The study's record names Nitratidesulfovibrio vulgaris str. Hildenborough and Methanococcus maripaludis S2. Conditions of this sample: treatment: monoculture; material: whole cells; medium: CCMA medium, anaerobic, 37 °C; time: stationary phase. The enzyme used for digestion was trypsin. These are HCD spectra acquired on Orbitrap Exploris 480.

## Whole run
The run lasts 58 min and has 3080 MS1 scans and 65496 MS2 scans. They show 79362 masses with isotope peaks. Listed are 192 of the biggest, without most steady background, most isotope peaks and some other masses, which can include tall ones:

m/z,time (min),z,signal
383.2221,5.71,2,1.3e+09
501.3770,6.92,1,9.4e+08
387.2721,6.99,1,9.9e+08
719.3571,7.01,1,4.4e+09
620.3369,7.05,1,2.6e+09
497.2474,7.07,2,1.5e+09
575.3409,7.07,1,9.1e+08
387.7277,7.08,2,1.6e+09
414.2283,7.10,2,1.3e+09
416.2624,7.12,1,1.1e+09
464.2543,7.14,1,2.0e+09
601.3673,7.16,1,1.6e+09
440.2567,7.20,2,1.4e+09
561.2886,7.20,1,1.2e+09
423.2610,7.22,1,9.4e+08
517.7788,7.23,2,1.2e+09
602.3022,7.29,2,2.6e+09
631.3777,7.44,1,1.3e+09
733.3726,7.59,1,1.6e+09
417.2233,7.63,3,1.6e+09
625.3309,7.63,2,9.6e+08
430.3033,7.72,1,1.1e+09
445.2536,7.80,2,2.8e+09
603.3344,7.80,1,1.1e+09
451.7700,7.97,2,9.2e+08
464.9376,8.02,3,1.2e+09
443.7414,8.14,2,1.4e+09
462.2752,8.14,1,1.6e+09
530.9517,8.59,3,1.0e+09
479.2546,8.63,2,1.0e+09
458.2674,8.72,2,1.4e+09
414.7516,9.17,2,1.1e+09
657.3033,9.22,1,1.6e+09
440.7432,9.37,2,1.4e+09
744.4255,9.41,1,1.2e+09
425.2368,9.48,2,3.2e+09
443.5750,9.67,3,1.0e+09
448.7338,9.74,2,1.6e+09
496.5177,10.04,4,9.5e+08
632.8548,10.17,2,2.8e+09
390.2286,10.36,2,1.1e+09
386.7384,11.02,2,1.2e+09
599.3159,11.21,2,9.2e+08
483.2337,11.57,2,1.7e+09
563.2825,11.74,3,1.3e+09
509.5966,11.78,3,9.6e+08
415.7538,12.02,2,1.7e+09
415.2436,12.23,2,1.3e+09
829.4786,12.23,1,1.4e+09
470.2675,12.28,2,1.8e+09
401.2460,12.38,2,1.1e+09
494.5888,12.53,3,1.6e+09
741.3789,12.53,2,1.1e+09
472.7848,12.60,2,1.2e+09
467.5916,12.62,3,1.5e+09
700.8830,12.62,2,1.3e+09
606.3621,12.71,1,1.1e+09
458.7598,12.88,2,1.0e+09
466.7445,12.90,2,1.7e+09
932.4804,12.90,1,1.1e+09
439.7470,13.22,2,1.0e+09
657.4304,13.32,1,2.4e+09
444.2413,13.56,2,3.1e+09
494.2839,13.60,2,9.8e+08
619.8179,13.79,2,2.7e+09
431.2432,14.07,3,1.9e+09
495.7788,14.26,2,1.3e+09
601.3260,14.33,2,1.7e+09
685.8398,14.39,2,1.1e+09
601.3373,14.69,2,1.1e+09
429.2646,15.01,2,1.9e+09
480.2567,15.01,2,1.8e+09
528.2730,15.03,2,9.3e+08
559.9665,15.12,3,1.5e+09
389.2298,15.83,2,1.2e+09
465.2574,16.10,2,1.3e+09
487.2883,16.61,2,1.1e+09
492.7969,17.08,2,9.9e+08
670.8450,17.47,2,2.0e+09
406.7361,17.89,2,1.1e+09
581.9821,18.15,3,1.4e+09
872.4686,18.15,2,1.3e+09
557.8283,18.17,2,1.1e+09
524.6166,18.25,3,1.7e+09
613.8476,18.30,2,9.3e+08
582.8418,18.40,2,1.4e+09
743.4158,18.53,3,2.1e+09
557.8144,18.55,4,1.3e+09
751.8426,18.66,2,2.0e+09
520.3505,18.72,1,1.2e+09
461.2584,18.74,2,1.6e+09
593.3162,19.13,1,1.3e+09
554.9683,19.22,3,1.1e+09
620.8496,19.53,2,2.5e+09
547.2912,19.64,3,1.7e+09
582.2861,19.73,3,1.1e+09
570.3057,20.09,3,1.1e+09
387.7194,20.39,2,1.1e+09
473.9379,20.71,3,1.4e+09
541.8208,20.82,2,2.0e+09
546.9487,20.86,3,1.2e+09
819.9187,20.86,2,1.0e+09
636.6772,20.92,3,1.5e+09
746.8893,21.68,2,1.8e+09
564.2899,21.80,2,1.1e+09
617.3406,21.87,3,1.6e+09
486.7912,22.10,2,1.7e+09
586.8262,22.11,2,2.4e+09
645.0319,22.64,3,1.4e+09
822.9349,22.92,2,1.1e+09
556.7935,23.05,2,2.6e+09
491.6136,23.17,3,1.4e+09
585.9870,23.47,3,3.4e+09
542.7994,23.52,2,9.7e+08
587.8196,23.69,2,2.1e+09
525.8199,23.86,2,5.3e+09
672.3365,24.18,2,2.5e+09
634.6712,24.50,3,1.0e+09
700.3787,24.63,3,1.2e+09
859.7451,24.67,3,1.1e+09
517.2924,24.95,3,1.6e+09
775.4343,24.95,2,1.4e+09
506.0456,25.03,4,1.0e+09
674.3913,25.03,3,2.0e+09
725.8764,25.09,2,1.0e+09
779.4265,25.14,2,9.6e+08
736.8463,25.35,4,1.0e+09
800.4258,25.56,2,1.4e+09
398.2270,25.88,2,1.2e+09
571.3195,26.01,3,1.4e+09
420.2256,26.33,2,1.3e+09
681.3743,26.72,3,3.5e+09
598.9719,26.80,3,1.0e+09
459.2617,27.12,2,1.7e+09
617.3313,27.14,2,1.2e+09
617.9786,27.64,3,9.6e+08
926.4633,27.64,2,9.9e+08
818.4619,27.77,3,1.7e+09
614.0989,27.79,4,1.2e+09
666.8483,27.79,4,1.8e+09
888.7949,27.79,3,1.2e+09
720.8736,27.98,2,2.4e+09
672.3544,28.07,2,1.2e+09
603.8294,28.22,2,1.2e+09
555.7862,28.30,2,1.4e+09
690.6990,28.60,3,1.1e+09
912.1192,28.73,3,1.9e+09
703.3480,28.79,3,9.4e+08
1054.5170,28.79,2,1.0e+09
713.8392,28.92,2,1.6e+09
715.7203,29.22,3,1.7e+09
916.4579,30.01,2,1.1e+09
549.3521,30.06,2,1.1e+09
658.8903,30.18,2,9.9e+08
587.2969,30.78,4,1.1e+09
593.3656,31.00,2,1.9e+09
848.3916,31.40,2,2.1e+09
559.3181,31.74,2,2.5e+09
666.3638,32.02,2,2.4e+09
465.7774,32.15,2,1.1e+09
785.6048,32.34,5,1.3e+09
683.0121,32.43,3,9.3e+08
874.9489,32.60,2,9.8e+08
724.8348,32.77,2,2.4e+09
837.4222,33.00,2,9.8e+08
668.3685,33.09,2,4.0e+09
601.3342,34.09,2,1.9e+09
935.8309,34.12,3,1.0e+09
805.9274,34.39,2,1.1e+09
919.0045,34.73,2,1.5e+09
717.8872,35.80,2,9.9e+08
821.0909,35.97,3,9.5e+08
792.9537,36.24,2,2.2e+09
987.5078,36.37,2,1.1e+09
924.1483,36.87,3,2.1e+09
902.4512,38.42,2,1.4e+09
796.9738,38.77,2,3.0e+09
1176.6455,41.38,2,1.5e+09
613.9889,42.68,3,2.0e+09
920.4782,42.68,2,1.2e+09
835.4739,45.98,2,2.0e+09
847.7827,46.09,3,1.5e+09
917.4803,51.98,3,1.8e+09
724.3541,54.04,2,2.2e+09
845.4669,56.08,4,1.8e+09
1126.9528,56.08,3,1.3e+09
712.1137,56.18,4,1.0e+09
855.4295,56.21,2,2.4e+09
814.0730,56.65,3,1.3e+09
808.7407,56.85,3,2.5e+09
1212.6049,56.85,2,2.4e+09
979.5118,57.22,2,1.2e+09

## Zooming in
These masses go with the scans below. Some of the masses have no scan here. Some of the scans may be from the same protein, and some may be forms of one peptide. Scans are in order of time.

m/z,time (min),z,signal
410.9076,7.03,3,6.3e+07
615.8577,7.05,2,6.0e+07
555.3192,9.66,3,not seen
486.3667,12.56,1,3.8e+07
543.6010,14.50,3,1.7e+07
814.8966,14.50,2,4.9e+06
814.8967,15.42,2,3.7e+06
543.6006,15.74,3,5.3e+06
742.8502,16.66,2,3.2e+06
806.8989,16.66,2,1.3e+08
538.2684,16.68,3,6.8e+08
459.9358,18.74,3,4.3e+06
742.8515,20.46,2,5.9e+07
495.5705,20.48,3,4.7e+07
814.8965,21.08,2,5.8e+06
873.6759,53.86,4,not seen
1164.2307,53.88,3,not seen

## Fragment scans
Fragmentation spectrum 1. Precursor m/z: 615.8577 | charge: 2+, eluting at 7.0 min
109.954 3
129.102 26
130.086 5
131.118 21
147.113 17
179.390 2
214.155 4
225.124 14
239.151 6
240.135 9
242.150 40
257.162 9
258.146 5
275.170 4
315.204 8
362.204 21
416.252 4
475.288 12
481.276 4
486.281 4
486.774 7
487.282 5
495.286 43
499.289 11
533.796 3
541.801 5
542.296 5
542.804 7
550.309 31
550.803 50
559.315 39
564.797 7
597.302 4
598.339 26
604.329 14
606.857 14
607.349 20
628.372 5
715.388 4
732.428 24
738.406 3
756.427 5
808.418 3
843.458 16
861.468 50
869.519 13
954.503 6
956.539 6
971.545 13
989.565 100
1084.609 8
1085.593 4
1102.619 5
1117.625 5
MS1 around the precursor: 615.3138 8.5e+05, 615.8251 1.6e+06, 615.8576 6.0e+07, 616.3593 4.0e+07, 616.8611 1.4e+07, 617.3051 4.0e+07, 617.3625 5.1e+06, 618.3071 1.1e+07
Peptide candidates:
#1 IQKEKEISQK - high, 99%
From: Small ribosomal subunit protein uS4 (rps4, Q6LXN0)
Peak identities: 147.113 y1 | 275.170 y2 | 362.204 y3 | 475.288 y4 | 604.329 y5 | 732.428 y6 | 861.468 y7 | 989.565 y8 | 495.286 y8++ | 1117.625 y9 | 559.315 y9++ | 242.150 b2 | 499.289 b4 | 756.427 b6 | 869.519 b7 | 956.539 b8 | 1084.609 b9 | 542.804 b9++ | 129.102 y1-H2O | 130.086 y1-NH3 | 257.162 y2-H2O | 258.146 y2-NH3 | 843.458 y7-H2O | 971.545 y8-H2O | 486.281 y8-H2O++ | 486.774 y8-NH3++ | 550.309 y9-H2O++ | 550.803 y9-NH3++ | 225.124 b2-NH3 | 481.276 b4-H2O | 533.796 b9-H2O++ | 214.155 a2 | 606.857 p-H2O++ | 607.349 p-NH3++

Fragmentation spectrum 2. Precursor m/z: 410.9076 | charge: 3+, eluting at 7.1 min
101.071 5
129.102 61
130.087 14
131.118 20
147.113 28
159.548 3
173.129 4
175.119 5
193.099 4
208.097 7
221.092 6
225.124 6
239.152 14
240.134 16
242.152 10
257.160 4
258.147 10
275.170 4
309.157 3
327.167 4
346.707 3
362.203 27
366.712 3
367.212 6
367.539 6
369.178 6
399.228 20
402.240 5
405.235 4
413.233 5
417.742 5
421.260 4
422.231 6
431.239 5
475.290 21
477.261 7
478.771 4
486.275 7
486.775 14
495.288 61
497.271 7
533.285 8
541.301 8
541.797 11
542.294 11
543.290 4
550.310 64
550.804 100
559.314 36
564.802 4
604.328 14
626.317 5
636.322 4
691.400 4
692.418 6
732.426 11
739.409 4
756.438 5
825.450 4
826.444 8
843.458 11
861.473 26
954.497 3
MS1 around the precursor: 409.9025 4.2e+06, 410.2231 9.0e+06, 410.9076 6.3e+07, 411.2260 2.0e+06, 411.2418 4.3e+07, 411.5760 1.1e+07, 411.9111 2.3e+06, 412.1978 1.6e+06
The same neutral mass as scan 1, in a different charge state and at about the same time. Shared peaks include scan 1's y2, y3, y4, y5, y6, y7, y8++ and y9++.
Peptide candidates:
#1 IQKEKEISQK - high, 99%
From: Small ribosomal subunit protein uS4 (rps4, Q6LXN0)
Peak identities: 147.113 y1 | 275.170 y2 | 362.203 y3 | 475.290 y4 | 604.328 y5 | 732.426 y6 | 366.712 y6++ | 861.473 y7 | 431.239 y7++ | 495.288 y8++ | 559.314 y9++ | 242.152 b2 | 756.438 b6 | 478.771 b8++ | 129.102 y1-H2O | 130.087 y1-NH3 | 257.160 y2-H2O | 258.147 y2-NH3 | 843.458 y7-H2O | 422.231 y7-H2O++ | 486.275 y8-H2O++ | 486.775 y8-NH3++ | 550.310 y9-H2O++ | 550.804 y9-NH3++ | 225.124 b2-NH3 | 739.409 b6-NH3 | 405.235 p-NH3+++ | 101.071 immonium Q

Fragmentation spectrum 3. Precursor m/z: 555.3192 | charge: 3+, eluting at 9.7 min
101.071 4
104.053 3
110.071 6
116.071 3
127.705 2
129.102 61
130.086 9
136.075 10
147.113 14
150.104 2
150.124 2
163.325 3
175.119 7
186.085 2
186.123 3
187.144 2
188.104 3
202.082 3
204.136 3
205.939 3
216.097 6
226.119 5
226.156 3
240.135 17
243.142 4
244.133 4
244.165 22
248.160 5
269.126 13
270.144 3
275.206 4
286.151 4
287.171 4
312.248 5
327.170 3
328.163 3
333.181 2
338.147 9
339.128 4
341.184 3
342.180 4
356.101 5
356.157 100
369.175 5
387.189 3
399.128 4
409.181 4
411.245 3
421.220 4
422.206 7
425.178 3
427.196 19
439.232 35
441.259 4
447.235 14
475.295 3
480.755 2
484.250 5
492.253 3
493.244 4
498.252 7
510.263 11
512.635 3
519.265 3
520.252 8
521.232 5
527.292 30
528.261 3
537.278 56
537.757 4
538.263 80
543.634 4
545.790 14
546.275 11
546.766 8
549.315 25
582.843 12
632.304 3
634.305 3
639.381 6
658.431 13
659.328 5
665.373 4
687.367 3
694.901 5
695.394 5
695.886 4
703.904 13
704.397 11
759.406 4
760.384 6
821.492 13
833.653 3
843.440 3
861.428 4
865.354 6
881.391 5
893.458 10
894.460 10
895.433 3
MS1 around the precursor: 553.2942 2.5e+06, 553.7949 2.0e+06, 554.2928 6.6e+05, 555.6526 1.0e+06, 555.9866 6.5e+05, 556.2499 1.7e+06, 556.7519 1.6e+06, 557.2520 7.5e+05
Peptide candidates:
#1 EKEISQKYGLVNKK - high, 99%
From: Small ribosomal subunit protein uS4 (rps4, Q6LXN0)
Peak identities: 147.113 y1 | 275.206 y2 | 658.431 y6 | 821.492 y7 | 411.245 y7++ | 475.295 y8++ | 582.843 y10++ | 639.381 y11++ | 703.904 y12++ | 387.189 b3 | 843.440 b7 | 759.406 b13++ | 129.102 y1-H2O | 130.086 y1-NH3 | 694.901 y12-H2O++ | 695.394 y12-NH3++ | 240.135 b2-H2O | 369.175 b3-H2O | 549.315 p-H2O+++ | 101.071 immonium Q | 136.075 immonium Y

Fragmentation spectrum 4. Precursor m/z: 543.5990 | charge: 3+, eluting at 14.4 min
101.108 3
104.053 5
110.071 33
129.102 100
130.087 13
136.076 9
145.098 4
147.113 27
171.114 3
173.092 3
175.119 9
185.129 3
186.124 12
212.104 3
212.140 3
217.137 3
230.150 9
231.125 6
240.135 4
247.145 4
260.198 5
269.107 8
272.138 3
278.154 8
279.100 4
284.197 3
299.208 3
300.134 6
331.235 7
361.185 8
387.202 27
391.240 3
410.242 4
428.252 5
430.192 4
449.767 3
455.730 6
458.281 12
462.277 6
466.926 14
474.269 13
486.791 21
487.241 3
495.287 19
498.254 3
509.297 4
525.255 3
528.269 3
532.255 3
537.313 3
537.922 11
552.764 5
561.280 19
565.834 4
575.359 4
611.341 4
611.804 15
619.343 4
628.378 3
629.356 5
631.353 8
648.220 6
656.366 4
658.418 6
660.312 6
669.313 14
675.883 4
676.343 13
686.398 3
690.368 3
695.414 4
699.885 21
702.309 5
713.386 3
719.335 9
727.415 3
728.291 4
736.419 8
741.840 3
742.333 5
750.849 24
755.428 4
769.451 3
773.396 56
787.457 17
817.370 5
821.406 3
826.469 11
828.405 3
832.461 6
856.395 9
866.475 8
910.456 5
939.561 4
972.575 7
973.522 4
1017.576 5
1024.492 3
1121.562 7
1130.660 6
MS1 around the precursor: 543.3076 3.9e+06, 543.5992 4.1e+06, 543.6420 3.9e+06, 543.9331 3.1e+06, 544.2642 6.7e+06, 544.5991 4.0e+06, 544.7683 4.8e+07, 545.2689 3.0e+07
Peptide candidates:
#1 KYDTPNHPW[Oxidation]IGER - fairly high, 90%
From: Small ribosomal subunit protein uS4 (rps4, Q6LXN0)
Peak identities: 175.119 y1 | 361.185 y3 | 474.269 y4 | 676.343 y5 | 773.396 y6 | 387.202 y6++ | 910.456 y7 | 455.730 y7++ | 1024.492 y8 | 1121.562 y9 | 561.280 y9++ | 611.804 y10++ | 669.313 y11++ | 750.849 y12++ | 719.335 b6 | 856.395 b7 | 552.764 y9-NH3++ | 660.312 y11-H2O++ | 741.840 y12-H2O++ | 742.333 y12-NH3++ | 702.309 b6-NH3 | 101.108 a1 | 828.405 a7 | 537.922 p-NH3+++ | 110.071 immonium H | 136.076 immonium Y

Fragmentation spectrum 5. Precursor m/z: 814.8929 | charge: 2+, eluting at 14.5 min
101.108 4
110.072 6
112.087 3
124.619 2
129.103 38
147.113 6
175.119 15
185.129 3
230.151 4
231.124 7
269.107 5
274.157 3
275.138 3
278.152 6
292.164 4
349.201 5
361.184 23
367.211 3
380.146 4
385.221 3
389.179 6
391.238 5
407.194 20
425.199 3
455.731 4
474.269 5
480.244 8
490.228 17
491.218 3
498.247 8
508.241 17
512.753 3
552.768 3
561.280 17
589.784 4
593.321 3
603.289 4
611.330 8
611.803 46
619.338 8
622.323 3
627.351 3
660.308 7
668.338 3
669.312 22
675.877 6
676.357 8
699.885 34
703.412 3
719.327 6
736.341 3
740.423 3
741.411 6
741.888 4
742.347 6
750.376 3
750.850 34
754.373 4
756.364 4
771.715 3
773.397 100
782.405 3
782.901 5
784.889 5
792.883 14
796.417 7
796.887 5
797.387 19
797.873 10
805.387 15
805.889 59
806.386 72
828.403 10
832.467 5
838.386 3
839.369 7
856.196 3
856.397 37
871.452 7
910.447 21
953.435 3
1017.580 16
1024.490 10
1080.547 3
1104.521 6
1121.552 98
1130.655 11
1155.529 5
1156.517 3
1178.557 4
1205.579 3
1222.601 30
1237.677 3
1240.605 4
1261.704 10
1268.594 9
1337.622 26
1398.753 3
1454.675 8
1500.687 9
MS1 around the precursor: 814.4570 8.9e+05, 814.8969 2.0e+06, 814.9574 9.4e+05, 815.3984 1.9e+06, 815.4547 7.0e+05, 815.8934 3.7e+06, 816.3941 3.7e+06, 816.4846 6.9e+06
Same neutral mass as scan 4, at another charge and at about the same time. The peaks in common include that scan's y7, y7++, y8, y9, y9++, y10++, y11++ and y12++.
Peptide candidates:
#1 KYDTPNHPW[Oxidation]IGER - medium, 65%
#2 KYDTPNHP[Oxidation]WIGER - very low, 5%
From: Small ribosomal subunit protein uS4 (rps4, Q6LXN0), if the peptide is right
Peak identities (top candidate): 175.119 y1 | 361.184 y3 | 474.269 y4 | 773.397 y6 | 910.447 y7 | 455.731 y7++ | 1024.490 y8 | 512.753 y8++ | 1121.552 y9 | 561.280 y9++ | 1222.601 y10 | 611.803 y10++ | 1337.622 y11 | 669.312 y11++ | 1500.687 y12 | 750.850 y12++ | 292.164 b2 | 407.194 b3 | 508.241 b4 | 856.397 b7 | 1155.529 b9 | 1268.594 b10 | 1454.675 b12 | 756.364 y6-NH3 | 1104.521 y9-NH3 | 552.768 y9-NH3++ | 1205.579 y10-NH3 | 603.289 y10-NH3++ | 660.308 y11-H2O++ | 274.157 b2-H2O | 275.138 b2-NH3 | 389.179 b3-H2O | 490.228 b4-H2O | 491.218 b4-NH3 | 838.386 b7-H2O | 839.369 b7-NH3 | 101.108 a1 | 480.244 a4 | 828.403 a7 | 805.889 p-H2O++ | 806.386 p-NH3++ | 380.146 internal YDT | 110.072 immonium H | 112.087 immonium R-NH3

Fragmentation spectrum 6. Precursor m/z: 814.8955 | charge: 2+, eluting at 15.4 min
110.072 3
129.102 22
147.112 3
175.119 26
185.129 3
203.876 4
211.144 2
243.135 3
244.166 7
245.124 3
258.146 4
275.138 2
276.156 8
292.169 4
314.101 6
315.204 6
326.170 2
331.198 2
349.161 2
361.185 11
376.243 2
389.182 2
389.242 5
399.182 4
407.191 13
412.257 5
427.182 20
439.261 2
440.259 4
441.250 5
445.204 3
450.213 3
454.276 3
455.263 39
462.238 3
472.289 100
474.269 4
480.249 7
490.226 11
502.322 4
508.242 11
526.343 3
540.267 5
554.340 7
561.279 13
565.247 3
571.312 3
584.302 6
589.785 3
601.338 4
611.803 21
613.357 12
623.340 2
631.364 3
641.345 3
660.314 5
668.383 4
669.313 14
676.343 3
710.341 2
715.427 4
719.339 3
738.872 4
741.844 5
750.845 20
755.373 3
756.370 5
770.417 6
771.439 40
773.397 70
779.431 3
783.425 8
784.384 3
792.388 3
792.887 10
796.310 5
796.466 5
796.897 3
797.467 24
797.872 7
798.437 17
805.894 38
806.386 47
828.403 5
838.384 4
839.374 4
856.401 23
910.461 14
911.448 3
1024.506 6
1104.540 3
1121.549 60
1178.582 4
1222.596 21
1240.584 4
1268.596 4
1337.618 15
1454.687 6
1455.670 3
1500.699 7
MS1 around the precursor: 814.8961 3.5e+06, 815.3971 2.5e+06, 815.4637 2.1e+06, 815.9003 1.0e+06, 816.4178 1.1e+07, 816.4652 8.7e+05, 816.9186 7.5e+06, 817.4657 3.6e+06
Same neutral mass as scan 4, in a different charge state. Shared peaks include scan 4's y6, y7, y8, y9, y9++, y10++, y11++ and y12++.
Peptide candidates:
#1 KYDTPNHPW[Oxidation]IGER - medium, 75%
From: Small ribosomal subunit protein uS4 (rps4, Q6LXN0), if the peptide is right
Peak identities: 175.119 y1 | 361.185 y3 | 474.269 y4 | 676.343 y5 | 773.397 y6 | 910.461 y7 | 1024.506 y8 | 1121.549 y9 | 561.279 y9++ | 1222.596 y10 | 611.803 y10++ | 1337.618 y11 | 669.313 y11++ | 1500.699 y12 | 750.845 y12++ | 292.169 b2 | 407.191 b3 | 508.242 b4 | 719.339 b6 | 856.401 b7 | 1268.596 b10 | 1454.687 b12 | 755.373 y6-H2O | 756.370 y6-NH3 | 1104.540 y9-NH3 | 660.314 y11-H2O++ | 741.844 y12-H2O++ | 275.138 b2-NH3 | 389.182 b3-H2O | 490.226 b4-H2O | 838.384 b7-H2O | 839.374 b7-NH3 | 480.249 a4 | 828.403 a7 | 805.894 p-H2O++ | 806.386 p-NH3++ | 349.161 internal PNH | 450.213 internal TPNH | 110.072 immonium H

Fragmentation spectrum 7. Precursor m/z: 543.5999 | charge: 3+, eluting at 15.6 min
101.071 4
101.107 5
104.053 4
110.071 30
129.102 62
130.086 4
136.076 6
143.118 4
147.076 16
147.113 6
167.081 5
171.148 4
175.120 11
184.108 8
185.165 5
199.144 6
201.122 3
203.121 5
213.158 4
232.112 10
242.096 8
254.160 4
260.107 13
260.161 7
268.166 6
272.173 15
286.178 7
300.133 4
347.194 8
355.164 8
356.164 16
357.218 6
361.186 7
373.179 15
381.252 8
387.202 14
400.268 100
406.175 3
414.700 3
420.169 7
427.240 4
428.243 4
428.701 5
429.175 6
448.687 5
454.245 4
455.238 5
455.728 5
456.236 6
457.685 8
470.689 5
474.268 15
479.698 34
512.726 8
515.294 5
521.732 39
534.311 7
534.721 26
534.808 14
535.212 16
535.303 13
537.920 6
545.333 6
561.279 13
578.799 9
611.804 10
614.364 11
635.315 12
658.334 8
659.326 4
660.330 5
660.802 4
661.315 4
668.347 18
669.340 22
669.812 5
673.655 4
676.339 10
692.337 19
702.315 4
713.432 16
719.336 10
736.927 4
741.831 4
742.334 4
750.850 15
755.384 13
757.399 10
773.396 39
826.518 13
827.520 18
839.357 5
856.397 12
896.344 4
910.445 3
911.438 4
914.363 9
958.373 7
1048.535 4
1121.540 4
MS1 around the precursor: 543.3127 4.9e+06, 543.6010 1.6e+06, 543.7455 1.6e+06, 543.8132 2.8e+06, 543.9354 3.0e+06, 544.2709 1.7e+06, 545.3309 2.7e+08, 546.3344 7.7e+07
Same precursor as scan 4. Recurring here: scan 4's y4, y5, y6, y6++, y7++, y9++, y10++ and y12++.
Peptide candidates:
#1 KYDTPNHPW[Oxidation]IGER - fairly high, 90%
From: Small ribosomal subunit protein uS4 (rps4, Q6LXN0)
Peak identities: 175.120 y1 | 361.186 y3 | 474.268 y4 | 676.339 y5 | 773.396 y6 | 387.202 y6++ | 455.728 y7++ | 561.279 y9++ | 611.804 y10++ | 750.850 y12++ | 719.336 b6 | 856.397 b7 | 428.701 b7++ | 658.334 y5-H2O | 755.384 y6-H2O | 660.802 y11-NH3++ | 742.334 y12-NH3++ | 702.315 b6-NH3 | 101.107 a1 | 537.920 p-NH3+++ | 110.071 immonium H | 136.076 immonium Y

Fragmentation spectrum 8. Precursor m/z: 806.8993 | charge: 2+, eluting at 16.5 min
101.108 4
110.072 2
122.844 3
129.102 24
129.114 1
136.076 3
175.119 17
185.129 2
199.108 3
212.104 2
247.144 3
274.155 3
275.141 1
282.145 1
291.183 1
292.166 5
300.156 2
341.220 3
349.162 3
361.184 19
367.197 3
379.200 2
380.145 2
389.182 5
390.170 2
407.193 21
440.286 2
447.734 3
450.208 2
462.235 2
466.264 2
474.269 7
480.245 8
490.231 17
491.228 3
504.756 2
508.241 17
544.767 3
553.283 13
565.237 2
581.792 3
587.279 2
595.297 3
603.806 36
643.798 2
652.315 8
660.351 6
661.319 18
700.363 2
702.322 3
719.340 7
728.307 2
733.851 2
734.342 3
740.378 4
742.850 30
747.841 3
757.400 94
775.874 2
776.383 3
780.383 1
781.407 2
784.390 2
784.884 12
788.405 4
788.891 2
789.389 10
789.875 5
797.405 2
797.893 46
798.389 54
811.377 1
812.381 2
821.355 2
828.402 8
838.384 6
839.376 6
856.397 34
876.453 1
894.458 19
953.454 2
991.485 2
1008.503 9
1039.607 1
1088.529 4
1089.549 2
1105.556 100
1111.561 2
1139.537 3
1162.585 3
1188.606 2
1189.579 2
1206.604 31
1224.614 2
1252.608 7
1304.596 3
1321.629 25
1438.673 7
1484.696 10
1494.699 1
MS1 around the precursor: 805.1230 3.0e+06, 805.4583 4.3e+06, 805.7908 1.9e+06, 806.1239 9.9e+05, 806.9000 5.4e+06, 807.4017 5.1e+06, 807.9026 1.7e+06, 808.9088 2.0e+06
Against scan 4, the neutral mass is about 15.99 Da lighter. The peaks in common include that scan's b6, b7, y1, y3 and y4. Moved by the same mass, divided by the ion's charge: that scan's y5 to 660.351, y6 to 757.400, y6++ to 379.200, y7 to 894.458, y7++ to 447.734.
Peptide candidates:
#1 KYDTPNHPWIGER - high, 99%
From: Small ribosomal subunit protein uS4 (rps4, Q6LXN0)
Peak identities: 175.119 y1 | 361.184 y3 | 474.269 y4 | 660.351 y5 | 757.400 y6 | 379.200 y6++ | 894.458 y7 | 447.734 y7++ | 1008.503 y8 | 504.756 y8++ | 1105.556 y9 | 553.283 y9++ | 1206.604 y10 | 603.806 y10++ | 1321.629 y11 | 661.319 y11++ | 1484.696 y12 | 742.850 y12++ | 292.166 b2 | 407.193 b3 | 508.241 b4 | 719.340 b6 | 856.397 b7 | 953.454 b8 | 1139.537 b9 | 1252.608 b10 | 1438.673 b12 | 740.378 y6-NH3 | 876.453 y7-H2O | 991.485 y8-NH3 | 1088.529 y9-NH3 | 544.767 y9-NH3++ | 1189.579 y10-NH3 | 595.297 y10-NH3++ | 1304.596 y11-NH3 | 652.315 y11-H2O++ | 733.851 y12-H2O++ | 734.342 y12-NH3++ | 274.155 b2-H2O | 275.141 b2-NH3 | 389.182 b3-H2O | 390.170 b3-NH3 | 490.231 b4-H2O | 587.279 b5-H2O | 838.384 b7-H2O | 839.376 b7-NH3 | 101.108 a1 | 480.245 a4 | 828.402 a7 | 1224.614 a10 | 797.893 p-H2O++ | 798.389 p-NH3++ | 199.108 internal TP | 212.104 internal PN | 282.145 internal IGE-H2O | 300.156 internal IGE | 349.162 internal PNH | 380.145 internal YDT | 450.208 internal TPNH | 110.072 immonium H | 129.114 immonium R | 136.076 immonium Y

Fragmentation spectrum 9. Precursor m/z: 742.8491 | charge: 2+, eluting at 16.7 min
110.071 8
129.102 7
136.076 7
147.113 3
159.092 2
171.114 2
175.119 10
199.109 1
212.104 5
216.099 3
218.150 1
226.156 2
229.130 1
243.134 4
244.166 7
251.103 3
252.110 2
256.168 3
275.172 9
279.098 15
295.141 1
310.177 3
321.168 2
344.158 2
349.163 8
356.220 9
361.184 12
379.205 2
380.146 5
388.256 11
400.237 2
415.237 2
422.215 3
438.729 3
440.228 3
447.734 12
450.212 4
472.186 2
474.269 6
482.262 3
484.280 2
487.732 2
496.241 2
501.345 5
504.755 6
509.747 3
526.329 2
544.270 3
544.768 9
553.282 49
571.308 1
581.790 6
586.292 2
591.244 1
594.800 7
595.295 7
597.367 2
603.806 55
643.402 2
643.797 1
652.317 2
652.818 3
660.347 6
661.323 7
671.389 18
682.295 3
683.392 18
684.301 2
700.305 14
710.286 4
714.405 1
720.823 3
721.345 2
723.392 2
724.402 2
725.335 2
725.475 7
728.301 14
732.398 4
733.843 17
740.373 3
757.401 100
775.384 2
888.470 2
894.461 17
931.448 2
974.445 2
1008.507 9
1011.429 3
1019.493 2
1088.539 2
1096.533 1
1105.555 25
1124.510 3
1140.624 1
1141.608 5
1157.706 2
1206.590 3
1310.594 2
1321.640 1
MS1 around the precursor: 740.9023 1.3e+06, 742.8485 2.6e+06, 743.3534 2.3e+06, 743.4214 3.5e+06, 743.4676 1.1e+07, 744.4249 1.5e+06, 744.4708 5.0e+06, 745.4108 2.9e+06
Relative to scan 8, this peptide measures about 128.10 Da lighter. Shared peaks include that scan's y7++, y8, y8++, y9, y9++, y10++, y11 and y11++. Shifted by that mass: that scan's b3 to 279.098 (b2 here), b4 to 380.146 (b3 here), b6 to 591.244 (b5 here), b7 to 728.301 (b6 here), b9 to 1011.429 (b8 here).
Peptide candidates:
#1 YDTPNHPWIGER - high, 99%
From: Small ribosomal subunit protein uS4 (rps4, Q6LXN0)
Peak identities: 175.119 y1 | 361.184 y3 | 474.269 y4 | 660.347 y5 | 757.401 y6 | 379.205 y6++ | 894.461 y7 | 447.734 y7++ | 1008.507 y8 | 504.755 y8++ | 1105.555 y9 | 553.282 y9++ | 603.806 y10++ | 1321.640 y11 | 661.323 y11++ | 279.098 b2 | 380.146 b3 | 591.244 b5 | 728.301 b6 | 1011.429 b8 | 1124.510 b9 | 1310.594 b11 | 344.158 y3-NH3 | 740.373 y6-NH3 | 438.729 y7-H2O++ | 496.241 y8-NH3++ | 1088.539 y9-NH3 | 544.768 y9-NH3++ | 594.800 y10-H2O++ | 595.295 y10-NH3++ | 652.317 y11-H2O++ | 710.286 b6-H2O | 251.103 a2 | 700.305 a6 | 733.843 p-H2O++ | 171.114 internal IG | 199.109 internal TP | 212.104 internal PN | 252.110 internal NH | 349.163 internal PNH | 450.212 internal TPNH | 110.071 immonium H | 136.076 immonium Y | 159.092 immonium W | 652.818 y11-H2O++ iso1

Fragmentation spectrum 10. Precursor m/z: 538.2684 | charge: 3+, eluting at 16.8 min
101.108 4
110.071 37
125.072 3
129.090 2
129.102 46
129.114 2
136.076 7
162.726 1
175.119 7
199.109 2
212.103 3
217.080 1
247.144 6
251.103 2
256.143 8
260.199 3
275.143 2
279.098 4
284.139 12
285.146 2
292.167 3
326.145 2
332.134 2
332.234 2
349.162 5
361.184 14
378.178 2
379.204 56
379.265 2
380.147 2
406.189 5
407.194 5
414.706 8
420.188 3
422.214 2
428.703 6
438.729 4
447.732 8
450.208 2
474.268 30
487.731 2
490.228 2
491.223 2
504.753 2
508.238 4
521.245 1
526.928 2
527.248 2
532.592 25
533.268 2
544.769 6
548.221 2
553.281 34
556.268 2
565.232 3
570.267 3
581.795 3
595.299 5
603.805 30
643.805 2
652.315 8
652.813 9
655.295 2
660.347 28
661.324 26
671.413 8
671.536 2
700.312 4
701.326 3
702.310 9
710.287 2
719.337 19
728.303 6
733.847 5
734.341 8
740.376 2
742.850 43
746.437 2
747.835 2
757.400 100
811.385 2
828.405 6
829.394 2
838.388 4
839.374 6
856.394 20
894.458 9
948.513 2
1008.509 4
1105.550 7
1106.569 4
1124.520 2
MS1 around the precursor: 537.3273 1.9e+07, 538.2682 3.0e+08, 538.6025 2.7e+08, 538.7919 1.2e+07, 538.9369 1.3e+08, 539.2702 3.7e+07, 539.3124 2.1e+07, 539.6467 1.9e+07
Same neutral mass as scan 8, at another charge and at about the same time. The peaks in common include scan 8's y7++, y8, y8++, y9, y9++, y10++, y11++ and y12++.
Peptide candidates:
#1 KYDTPNHPWIGER - high, 99%
From: Small ribosomal subunit protein uS4 (rps4, Q6LXN0)
Peak identities: 175.119 y1 | 361.184 y3 | 474.268 y4 | 660.347 y5 | 757.400 y6 | 379.204 y6++ | 894.458 y7 | 447.732 y7++ | 1008.509 y8 | 504.753 y8++ | 1105.550 y9 | 553.281 y9++ | 603.805 y10++ | 661.324 y11++ | 742.850 y12++ | 292.167 b2 | 407.194 b3 | 508.238 b4 | 719.337 b6 | 856.394 b7 | 428.703 b7++ | 570.267 b9++ | 740.376 y6-NH3 | 438.729 y7-H2O++ | 544.769 y9-NH3++ | 595.299 y10-NH3++ | 652.315 y11-H2O++ | 652.813 y11-NH3++ | 733.847 y12-H2O++ | 734.341 y12-NH3++ | 275.143 b2-NH3 | 490.228 b4-H2O | 701.326 b6-H2O | 702.310 b6-NH3 | 838.388 b7-H2O | 839.374 b7-NH3 | 420.188 b7-NH3++ | 101.108 a1 | 828.405 a7 | 532.592 p-NH3+++ | 199.109 internal TP | 212.103 internal PN | 217.080 internal DT | 251.103 internal YD-CO | 256.143 internal PW-CO | 279.098 internal YD | 284.139 internal PW | 349.162 internal PNH | 380.147 internal YDT | 450.208 internal TPNH | 110.071 immonium H | 129.114 immonium R | 136.076 immonium Y

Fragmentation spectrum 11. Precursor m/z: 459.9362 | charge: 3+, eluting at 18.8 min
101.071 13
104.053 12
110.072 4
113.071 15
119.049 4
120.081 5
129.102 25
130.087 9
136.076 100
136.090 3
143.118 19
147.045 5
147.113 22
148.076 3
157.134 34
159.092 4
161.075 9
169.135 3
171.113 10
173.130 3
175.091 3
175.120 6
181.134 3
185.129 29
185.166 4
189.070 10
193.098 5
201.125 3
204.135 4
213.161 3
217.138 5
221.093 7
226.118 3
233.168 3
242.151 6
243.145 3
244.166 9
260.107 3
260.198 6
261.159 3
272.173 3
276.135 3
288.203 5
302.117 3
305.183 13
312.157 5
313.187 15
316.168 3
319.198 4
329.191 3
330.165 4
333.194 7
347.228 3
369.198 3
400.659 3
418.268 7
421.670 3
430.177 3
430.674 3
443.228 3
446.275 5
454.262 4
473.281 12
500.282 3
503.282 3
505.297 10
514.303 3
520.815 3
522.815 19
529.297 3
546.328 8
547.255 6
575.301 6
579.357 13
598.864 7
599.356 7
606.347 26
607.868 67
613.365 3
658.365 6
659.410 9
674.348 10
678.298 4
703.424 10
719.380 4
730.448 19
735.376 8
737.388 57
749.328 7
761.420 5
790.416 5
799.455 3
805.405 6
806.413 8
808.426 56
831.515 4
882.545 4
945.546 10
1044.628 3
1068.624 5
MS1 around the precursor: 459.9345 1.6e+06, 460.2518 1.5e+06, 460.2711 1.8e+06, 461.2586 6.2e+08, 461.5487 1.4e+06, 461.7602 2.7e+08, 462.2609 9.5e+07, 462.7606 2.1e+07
Peptide candidates:
#1 YGLVNKKELWK - high, 99%
From: Small ribosomal subunit protein uS4 (rps4, Q6LXN0)
Peak identities: 147.113 y1 | 333.194 y2 | 446.275 y3 | 703.424 y5 | 831.515 y6 | 945.546 y7 | 473.281 y7++ | 1044.628 y8 | 522.815 y8++ | 579.357 y9++ | 607.868 y10++ | 221.093 b2 | 129.102 y1-H2O | 130.087 y1-NH3 | 598.864 y10-H2O++ | 599.356 y10-NH3++ | 316.168 b3-H2O | 658.365 b6-NH3 | 329.191 b6-H2O++ | 514.303 b9-H2O++ | 193.098 a2 | 454.262 p-NH3+++ | 500.282 internal NKKE | 136.076 immonium Y | 159.092 immonium W

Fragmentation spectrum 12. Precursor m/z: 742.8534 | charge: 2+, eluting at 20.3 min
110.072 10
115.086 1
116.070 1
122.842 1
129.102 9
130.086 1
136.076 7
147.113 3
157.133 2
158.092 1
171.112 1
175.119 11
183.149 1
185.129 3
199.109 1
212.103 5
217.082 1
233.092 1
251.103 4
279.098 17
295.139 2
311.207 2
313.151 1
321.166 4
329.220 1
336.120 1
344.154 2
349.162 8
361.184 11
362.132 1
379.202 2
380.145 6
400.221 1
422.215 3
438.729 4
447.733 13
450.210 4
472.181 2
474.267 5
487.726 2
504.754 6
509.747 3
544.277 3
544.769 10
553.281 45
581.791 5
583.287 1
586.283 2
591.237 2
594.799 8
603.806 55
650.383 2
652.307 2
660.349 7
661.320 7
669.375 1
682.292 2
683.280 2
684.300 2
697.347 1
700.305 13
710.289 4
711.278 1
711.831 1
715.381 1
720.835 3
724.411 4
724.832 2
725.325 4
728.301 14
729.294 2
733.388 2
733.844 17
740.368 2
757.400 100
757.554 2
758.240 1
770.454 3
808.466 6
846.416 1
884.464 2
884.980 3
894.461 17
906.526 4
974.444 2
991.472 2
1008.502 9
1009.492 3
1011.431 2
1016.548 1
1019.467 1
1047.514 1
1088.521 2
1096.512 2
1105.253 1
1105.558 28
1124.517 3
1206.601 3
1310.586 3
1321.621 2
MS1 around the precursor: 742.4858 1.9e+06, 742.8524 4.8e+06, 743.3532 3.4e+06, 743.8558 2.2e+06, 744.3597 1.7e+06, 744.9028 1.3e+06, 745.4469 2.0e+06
Same precursor as scan 9, but 4 min later. The peaks in common include that scan's y7++, y8, y8++, y9, y9++, y10++, y11 and y11++.
Peptide candidates:
#1 YDTPNHPWIGER - high, 99%
From: Small ribosomal subunit protein uS4 (rps4, Q6LXN0)
Peak identities: 175.119 y1 | 361.184 y3 | 474.267 y4 | 660.349 y5 | 757.400 y6 | 379.202 y6++ | 894.461 y7 | 447.733 y7++ | 1008.502 y8 | 504.754 y8++ | 1105.558 y9 | 553.281 y9++ | 1206.601 y10 | 603.806 y10++ | 1321.621 y11 | 661.320 y11++ | 279.098 b2 | 380.145 b3 | 591.237 b5 | 728.301 b6 | 1011.431 b8 | 1124.517 b9 | 1310.586 b11 | 158.092 y1-NH3 | 344.154 y3-NH3 | 740.368 y6-NH3 | 438.729 y7-H2O++ | 991.472 y8-NH3 | 1088.521 y9-NH3 | 544.277 y9-H2O++ | 544.769 y9-NH3++ | 594.799 y10-H2O++ | 652.307 y11-H2O++ | 362.132 b3-H2O | 710.289 b6-H2O | 711.278 b6-NH3 | 251.103 a2 | 700.305 a6 | 733.844 p-H2O++ | 171.112 internal IG | 199.109 internal TP | 212.103 internal PN | 217.082 internal DT | 295.139 internal TPN-H2O | 313.151 internal TPN | 349.162 internal PNH | 450.210 internal TPNH | 583.287 internal PWIGE | 110.072 immonium H | 136.076 immonium Y

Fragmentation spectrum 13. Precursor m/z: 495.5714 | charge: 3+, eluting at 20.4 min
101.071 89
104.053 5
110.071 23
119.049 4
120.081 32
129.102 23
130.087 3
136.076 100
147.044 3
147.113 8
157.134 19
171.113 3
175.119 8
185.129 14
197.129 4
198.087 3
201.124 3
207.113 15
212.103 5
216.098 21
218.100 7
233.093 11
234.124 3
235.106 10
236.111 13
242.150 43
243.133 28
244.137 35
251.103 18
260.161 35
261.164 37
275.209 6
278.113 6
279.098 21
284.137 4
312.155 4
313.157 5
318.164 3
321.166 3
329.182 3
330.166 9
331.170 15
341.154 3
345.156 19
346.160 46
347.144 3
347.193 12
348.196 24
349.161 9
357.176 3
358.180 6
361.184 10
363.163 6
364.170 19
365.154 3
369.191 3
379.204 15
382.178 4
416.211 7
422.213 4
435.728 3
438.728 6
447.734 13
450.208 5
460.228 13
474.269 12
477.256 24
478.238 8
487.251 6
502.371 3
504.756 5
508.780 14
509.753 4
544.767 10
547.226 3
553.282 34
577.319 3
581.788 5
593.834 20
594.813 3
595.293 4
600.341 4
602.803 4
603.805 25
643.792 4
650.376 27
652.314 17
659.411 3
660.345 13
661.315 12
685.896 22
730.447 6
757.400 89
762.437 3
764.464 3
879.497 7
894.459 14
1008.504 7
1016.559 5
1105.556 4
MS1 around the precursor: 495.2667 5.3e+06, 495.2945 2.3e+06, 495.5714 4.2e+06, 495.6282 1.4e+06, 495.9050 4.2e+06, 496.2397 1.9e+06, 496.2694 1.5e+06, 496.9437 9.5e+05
Same neutral mass as scan 12, at another charge and at about the same time. The peaks in common include scan 12's y7, y7++, y8, y8++, y9, y9++, y10++ and y11++.
Peptide candidates:
#1 YDTPNHPWIGER - high, 99%
From: Small ribosomal subunit protein uS4 (rps4, Q6LXN0)
Peak identities: 175.119 y1 | 361.184 y3 | 474.269 y4 | 660.345 y5 | 757.400 y6 | 379.204 y6++ | 894.459 y7 | 447.734 y7++ | 1008.504 y8 | 504.756 y8++ | 1105.556 y9 | 553.282 y9++ | 369.191 y9+++ | 603.805 y10++ | 661.315 y11++ | 279.098 b2 | 438.728 y7-H2O++ | 544.767 y9-NH3++ | 595.293 y10-NH3++ | 652.314 y11-H2O++ | 251.103 a2 | 349.161 internal PNH | 450.208 internal TPNH | 110.071 immonium H | 136.076 immonium Y

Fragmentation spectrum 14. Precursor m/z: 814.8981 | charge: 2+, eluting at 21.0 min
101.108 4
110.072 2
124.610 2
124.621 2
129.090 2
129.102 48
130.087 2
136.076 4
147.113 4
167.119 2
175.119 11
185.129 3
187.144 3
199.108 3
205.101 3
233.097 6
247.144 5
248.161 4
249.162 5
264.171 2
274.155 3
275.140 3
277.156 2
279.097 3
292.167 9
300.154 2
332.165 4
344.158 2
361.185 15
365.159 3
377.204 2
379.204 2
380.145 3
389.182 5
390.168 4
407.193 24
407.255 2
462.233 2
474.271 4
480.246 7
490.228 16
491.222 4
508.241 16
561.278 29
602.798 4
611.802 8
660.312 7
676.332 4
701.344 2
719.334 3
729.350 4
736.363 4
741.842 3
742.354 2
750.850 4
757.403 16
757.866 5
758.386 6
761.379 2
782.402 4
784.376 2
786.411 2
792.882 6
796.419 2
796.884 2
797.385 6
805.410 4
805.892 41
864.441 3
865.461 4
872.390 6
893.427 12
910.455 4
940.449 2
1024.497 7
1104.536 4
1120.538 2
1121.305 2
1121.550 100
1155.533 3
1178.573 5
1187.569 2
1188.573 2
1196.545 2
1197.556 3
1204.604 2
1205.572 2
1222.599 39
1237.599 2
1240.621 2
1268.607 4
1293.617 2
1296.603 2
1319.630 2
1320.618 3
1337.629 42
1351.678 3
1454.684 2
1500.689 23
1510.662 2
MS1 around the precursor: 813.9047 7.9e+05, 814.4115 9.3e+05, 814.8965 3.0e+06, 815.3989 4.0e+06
Same neutral mass as scan 7, at another charge, but 5 min later. A modification may sit on another residue here, which would move the fragments between the two sites. The peaks in common include that scan's b6, y1, y3, y4, y9++, y10++ and y12++.
Peptide candidates:
#1 KYDTPNH[Oxidation]PWIGER - medium, 75%
From: Small ribosomal subunit protein uS4 (rps4, Q6LXN0), if the peptide is right
Peak identities: 175.119 y1 | 361.185 y3 | 474.271 y4 | 757.403 y6 | 379.204 y6++ | 910.455 y7 | 1024.497 y8 | 1121.550 y9 | 561.278 y9++ | 1222.599 y10 | 611.802 y10++ | 1337.629 y11 | 1500.689 y12 | 750.850 y12++ | 292.167 b2 | 407.193 b3 | 508.241 b4 | 719.334 b6 | 872.390 b7 | 1155.533 b9 | 1268.607 b10 | 1454.684 b12 | 344.158 y3-NH3 | 893.427 y7-NH3 | 1205.572 y10-NH3 | 602.798 y10-H2O++ | 660.312 y11-H2O++ | 741.842 y12-H2O++ | 274.155 b2-H2O | 275.140 b2-NH3 | 389.182 b3-H2O | 390.168 b3-NH3 | 490.228 b4-H2O | 101.108 a1 | 264.171 a2 | 480.246 a4 | 1240.621 a10 | 805.892 p-H2O++ | 199.108 internal TP | 279.097 internal YD | 300.154 internal IGE | 365.159 internal PNH[Oxidation] | 380.145 internal YDT | 761.379 internal PNH[Oxidation]PWI | 110.072 immonium H | 136.076 immonium Y

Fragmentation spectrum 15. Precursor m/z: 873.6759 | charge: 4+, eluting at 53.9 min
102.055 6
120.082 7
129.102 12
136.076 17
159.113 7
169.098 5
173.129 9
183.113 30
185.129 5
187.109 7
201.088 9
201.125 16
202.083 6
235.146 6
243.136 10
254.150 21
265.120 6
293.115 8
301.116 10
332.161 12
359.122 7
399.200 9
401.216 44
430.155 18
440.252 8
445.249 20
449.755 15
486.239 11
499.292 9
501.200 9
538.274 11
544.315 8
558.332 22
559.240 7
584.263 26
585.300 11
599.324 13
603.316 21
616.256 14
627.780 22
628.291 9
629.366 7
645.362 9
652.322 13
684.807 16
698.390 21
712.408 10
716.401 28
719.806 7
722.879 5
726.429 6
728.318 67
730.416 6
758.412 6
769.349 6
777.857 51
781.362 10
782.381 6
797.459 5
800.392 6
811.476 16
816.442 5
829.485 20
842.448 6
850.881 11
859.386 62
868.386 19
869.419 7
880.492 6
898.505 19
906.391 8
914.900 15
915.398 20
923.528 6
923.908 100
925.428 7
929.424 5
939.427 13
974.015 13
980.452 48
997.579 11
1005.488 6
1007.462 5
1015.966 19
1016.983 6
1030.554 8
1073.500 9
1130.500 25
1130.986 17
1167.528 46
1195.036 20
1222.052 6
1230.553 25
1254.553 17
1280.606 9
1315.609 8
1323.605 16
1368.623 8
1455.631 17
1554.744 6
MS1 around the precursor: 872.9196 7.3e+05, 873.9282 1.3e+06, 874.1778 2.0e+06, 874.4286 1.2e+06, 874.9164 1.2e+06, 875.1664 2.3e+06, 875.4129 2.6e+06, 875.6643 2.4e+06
Peptide candidates:
#1 VTAPSYLISVAENDAIEYVSNSPMASENHPER isolated at M+1 - high, 99%
From: a variant or close relative of Small ribosomal subunit protein uS4 (rps4, Q6LXN0)
Peak identities: 401.216 y3 | 538.274 y4 | 652.322 y5 | 781.362 y6 | 868.386 y7 | 939.427 y8 | 1167.528 y10 | 584.263 y10++ | 1254.553 y11 | 627.780 y11++ | 1368.623 y12 | 684.807 y12++ | 1455.631 y13 | 728.318 y13++ | 777.857 y14++ | 859.386 y15++ | 923.908 y16++ | 980.452 y17++ | 1015.966 y18++ | 1073.500 y19++ | 1130.500 y20++ | 1195.036 y21++ | 1230.553 y22++ | 1323.605 y24++ | 201.125 b2 | 719.806 y13-NH3++ | 769.349 y14-NH3++ | 850.881 y15-NH3++ | 914.900 y16-H2O++ | 915.398 y16-NH3++ | 1007.462 y18-NH3++ | 183.113 b2-H2O | 254.150 b3-H2O | 173.129 a2 | 159.113 internal SV-CO | 169.098 internal AP | 185.129 internal AI | 187.109 internal SV | 201.088 internal AE | 202.083 internal SN | 243.136 internal IE | 265.120 internal EY-CO | 293.115 internal EY | 301.116 internal NDA | 359.122 internal END | 102.055 immonium E | 136.076 immonium Y

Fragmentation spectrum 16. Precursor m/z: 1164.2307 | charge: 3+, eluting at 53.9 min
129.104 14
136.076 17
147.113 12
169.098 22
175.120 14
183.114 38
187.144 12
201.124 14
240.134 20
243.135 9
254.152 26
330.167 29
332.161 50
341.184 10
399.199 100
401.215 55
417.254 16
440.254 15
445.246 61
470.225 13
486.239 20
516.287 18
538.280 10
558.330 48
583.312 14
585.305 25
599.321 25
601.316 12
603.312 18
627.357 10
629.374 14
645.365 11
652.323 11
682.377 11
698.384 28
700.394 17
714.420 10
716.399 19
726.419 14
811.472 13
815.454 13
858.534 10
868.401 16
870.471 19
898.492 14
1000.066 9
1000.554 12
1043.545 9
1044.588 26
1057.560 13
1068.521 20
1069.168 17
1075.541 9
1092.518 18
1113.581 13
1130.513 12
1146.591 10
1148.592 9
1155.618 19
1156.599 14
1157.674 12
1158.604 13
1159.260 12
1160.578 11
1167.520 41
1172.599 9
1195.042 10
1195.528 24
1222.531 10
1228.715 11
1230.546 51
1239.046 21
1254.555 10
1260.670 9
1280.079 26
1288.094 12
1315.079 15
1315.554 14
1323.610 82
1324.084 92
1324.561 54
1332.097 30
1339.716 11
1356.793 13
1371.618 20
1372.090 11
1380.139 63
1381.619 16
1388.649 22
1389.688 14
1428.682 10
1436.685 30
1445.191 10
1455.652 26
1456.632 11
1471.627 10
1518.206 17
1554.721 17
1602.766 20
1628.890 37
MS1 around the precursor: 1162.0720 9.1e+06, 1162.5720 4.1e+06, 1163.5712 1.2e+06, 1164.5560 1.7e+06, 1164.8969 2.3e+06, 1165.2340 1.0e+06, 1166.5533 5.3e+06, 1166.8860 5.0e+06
Peptide candidates:
#1 VTAPSYLISVAENDAIEYVSNSPMASENHPER - high, 99%
From: a variant or close relative of Small ribosomal subunit protein uS4 (rps4, Q6LXN0)
Peak identities: 175.120 y1 | 401.215 y3 | 538.280 y4 | 652.323 y5 | 868.401 y7 | 470.225 y8++ | 1167.520 y10 | 1254.555 y11 | 1455.652 y13 | 1554.721 y14 | 1130.513 y20++ | 1195.042 y21++ | 1230.546 y22++ | 1280.079 y23++ | 1323.610 y24++ | 1380.139 y25++ | 1436.685 y26++ | 1518.206 y27++ | 201.124 b2 | 1315.079 y24-NH3++ | 1371.618 y25-NH3++ | 183.114 b2-H2O | 254.152 b3-H2O | 136.076 immonium Y
Probably co-isolated: TLDISAVSNAQAIADEVEKILK, 2+, precursor 1164.64. Ions: 147.113 y1 | 330.167 b3 | 700.394 b7 | 858.534 y7 | 1228.715 y11 | 1628.890 y15

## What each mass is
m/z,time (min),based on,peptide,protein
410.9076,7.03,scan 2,IQKEKEISQK,rps4
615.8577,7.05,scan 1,IQKEKEISQK,rps4
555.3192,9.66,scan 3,EKEISQKYGLVNKK,rps4
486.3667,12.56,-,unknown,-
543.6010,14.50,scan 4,KYDTPNHPW[Oxidation]IGER,rps4
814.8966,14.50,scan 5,KYDTPNHPW[Oxidation]IGER (uncertain),"rps4, if the peptide is right"
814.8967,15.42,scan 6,KYDTPNHPW[Oxidation]IGER (uncertain),"rps4, if the peptide is right"
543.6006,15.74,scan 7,KYDTPNHPW[Oxidation]IGER,rps4
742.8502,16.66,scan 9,YDTPNHPWIGER,rps4
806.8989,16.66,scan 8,KYDTPNHPWIGER,rps4
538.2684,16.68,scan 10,KYDTPNHPWIGER,rps4
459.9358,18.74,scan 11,YGLVNKKELWK,rps4
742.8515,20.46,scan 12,YDTPNHPWIGER,rps4
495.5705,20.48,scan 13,YDTPNHPWIGER,rps4
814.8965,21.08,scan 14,KYDTPNH[Oxidation]PWIGER (uncertain),"rps4, if the peptide is right"
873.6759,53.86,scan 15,VTAPSYLISVAENDAIEYVSNSPMASENHPER isolated at M+1,a variant or close relative of rps4
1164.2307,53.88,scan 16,VTAPSYLISVAENDAIEYVSNSPMASENHPER,a variant or close relative of rps4

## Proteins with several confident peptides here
- Scans 1, 2, 3, 4, 7, 8, 9, 10, 11, 12, 13, 15 and 16: 6 peptides of Small ribosomal subunit protein uS4 (rps4, Q6LXN0) or of its close relatives. Scans 5, 6 and 14 may belong here too.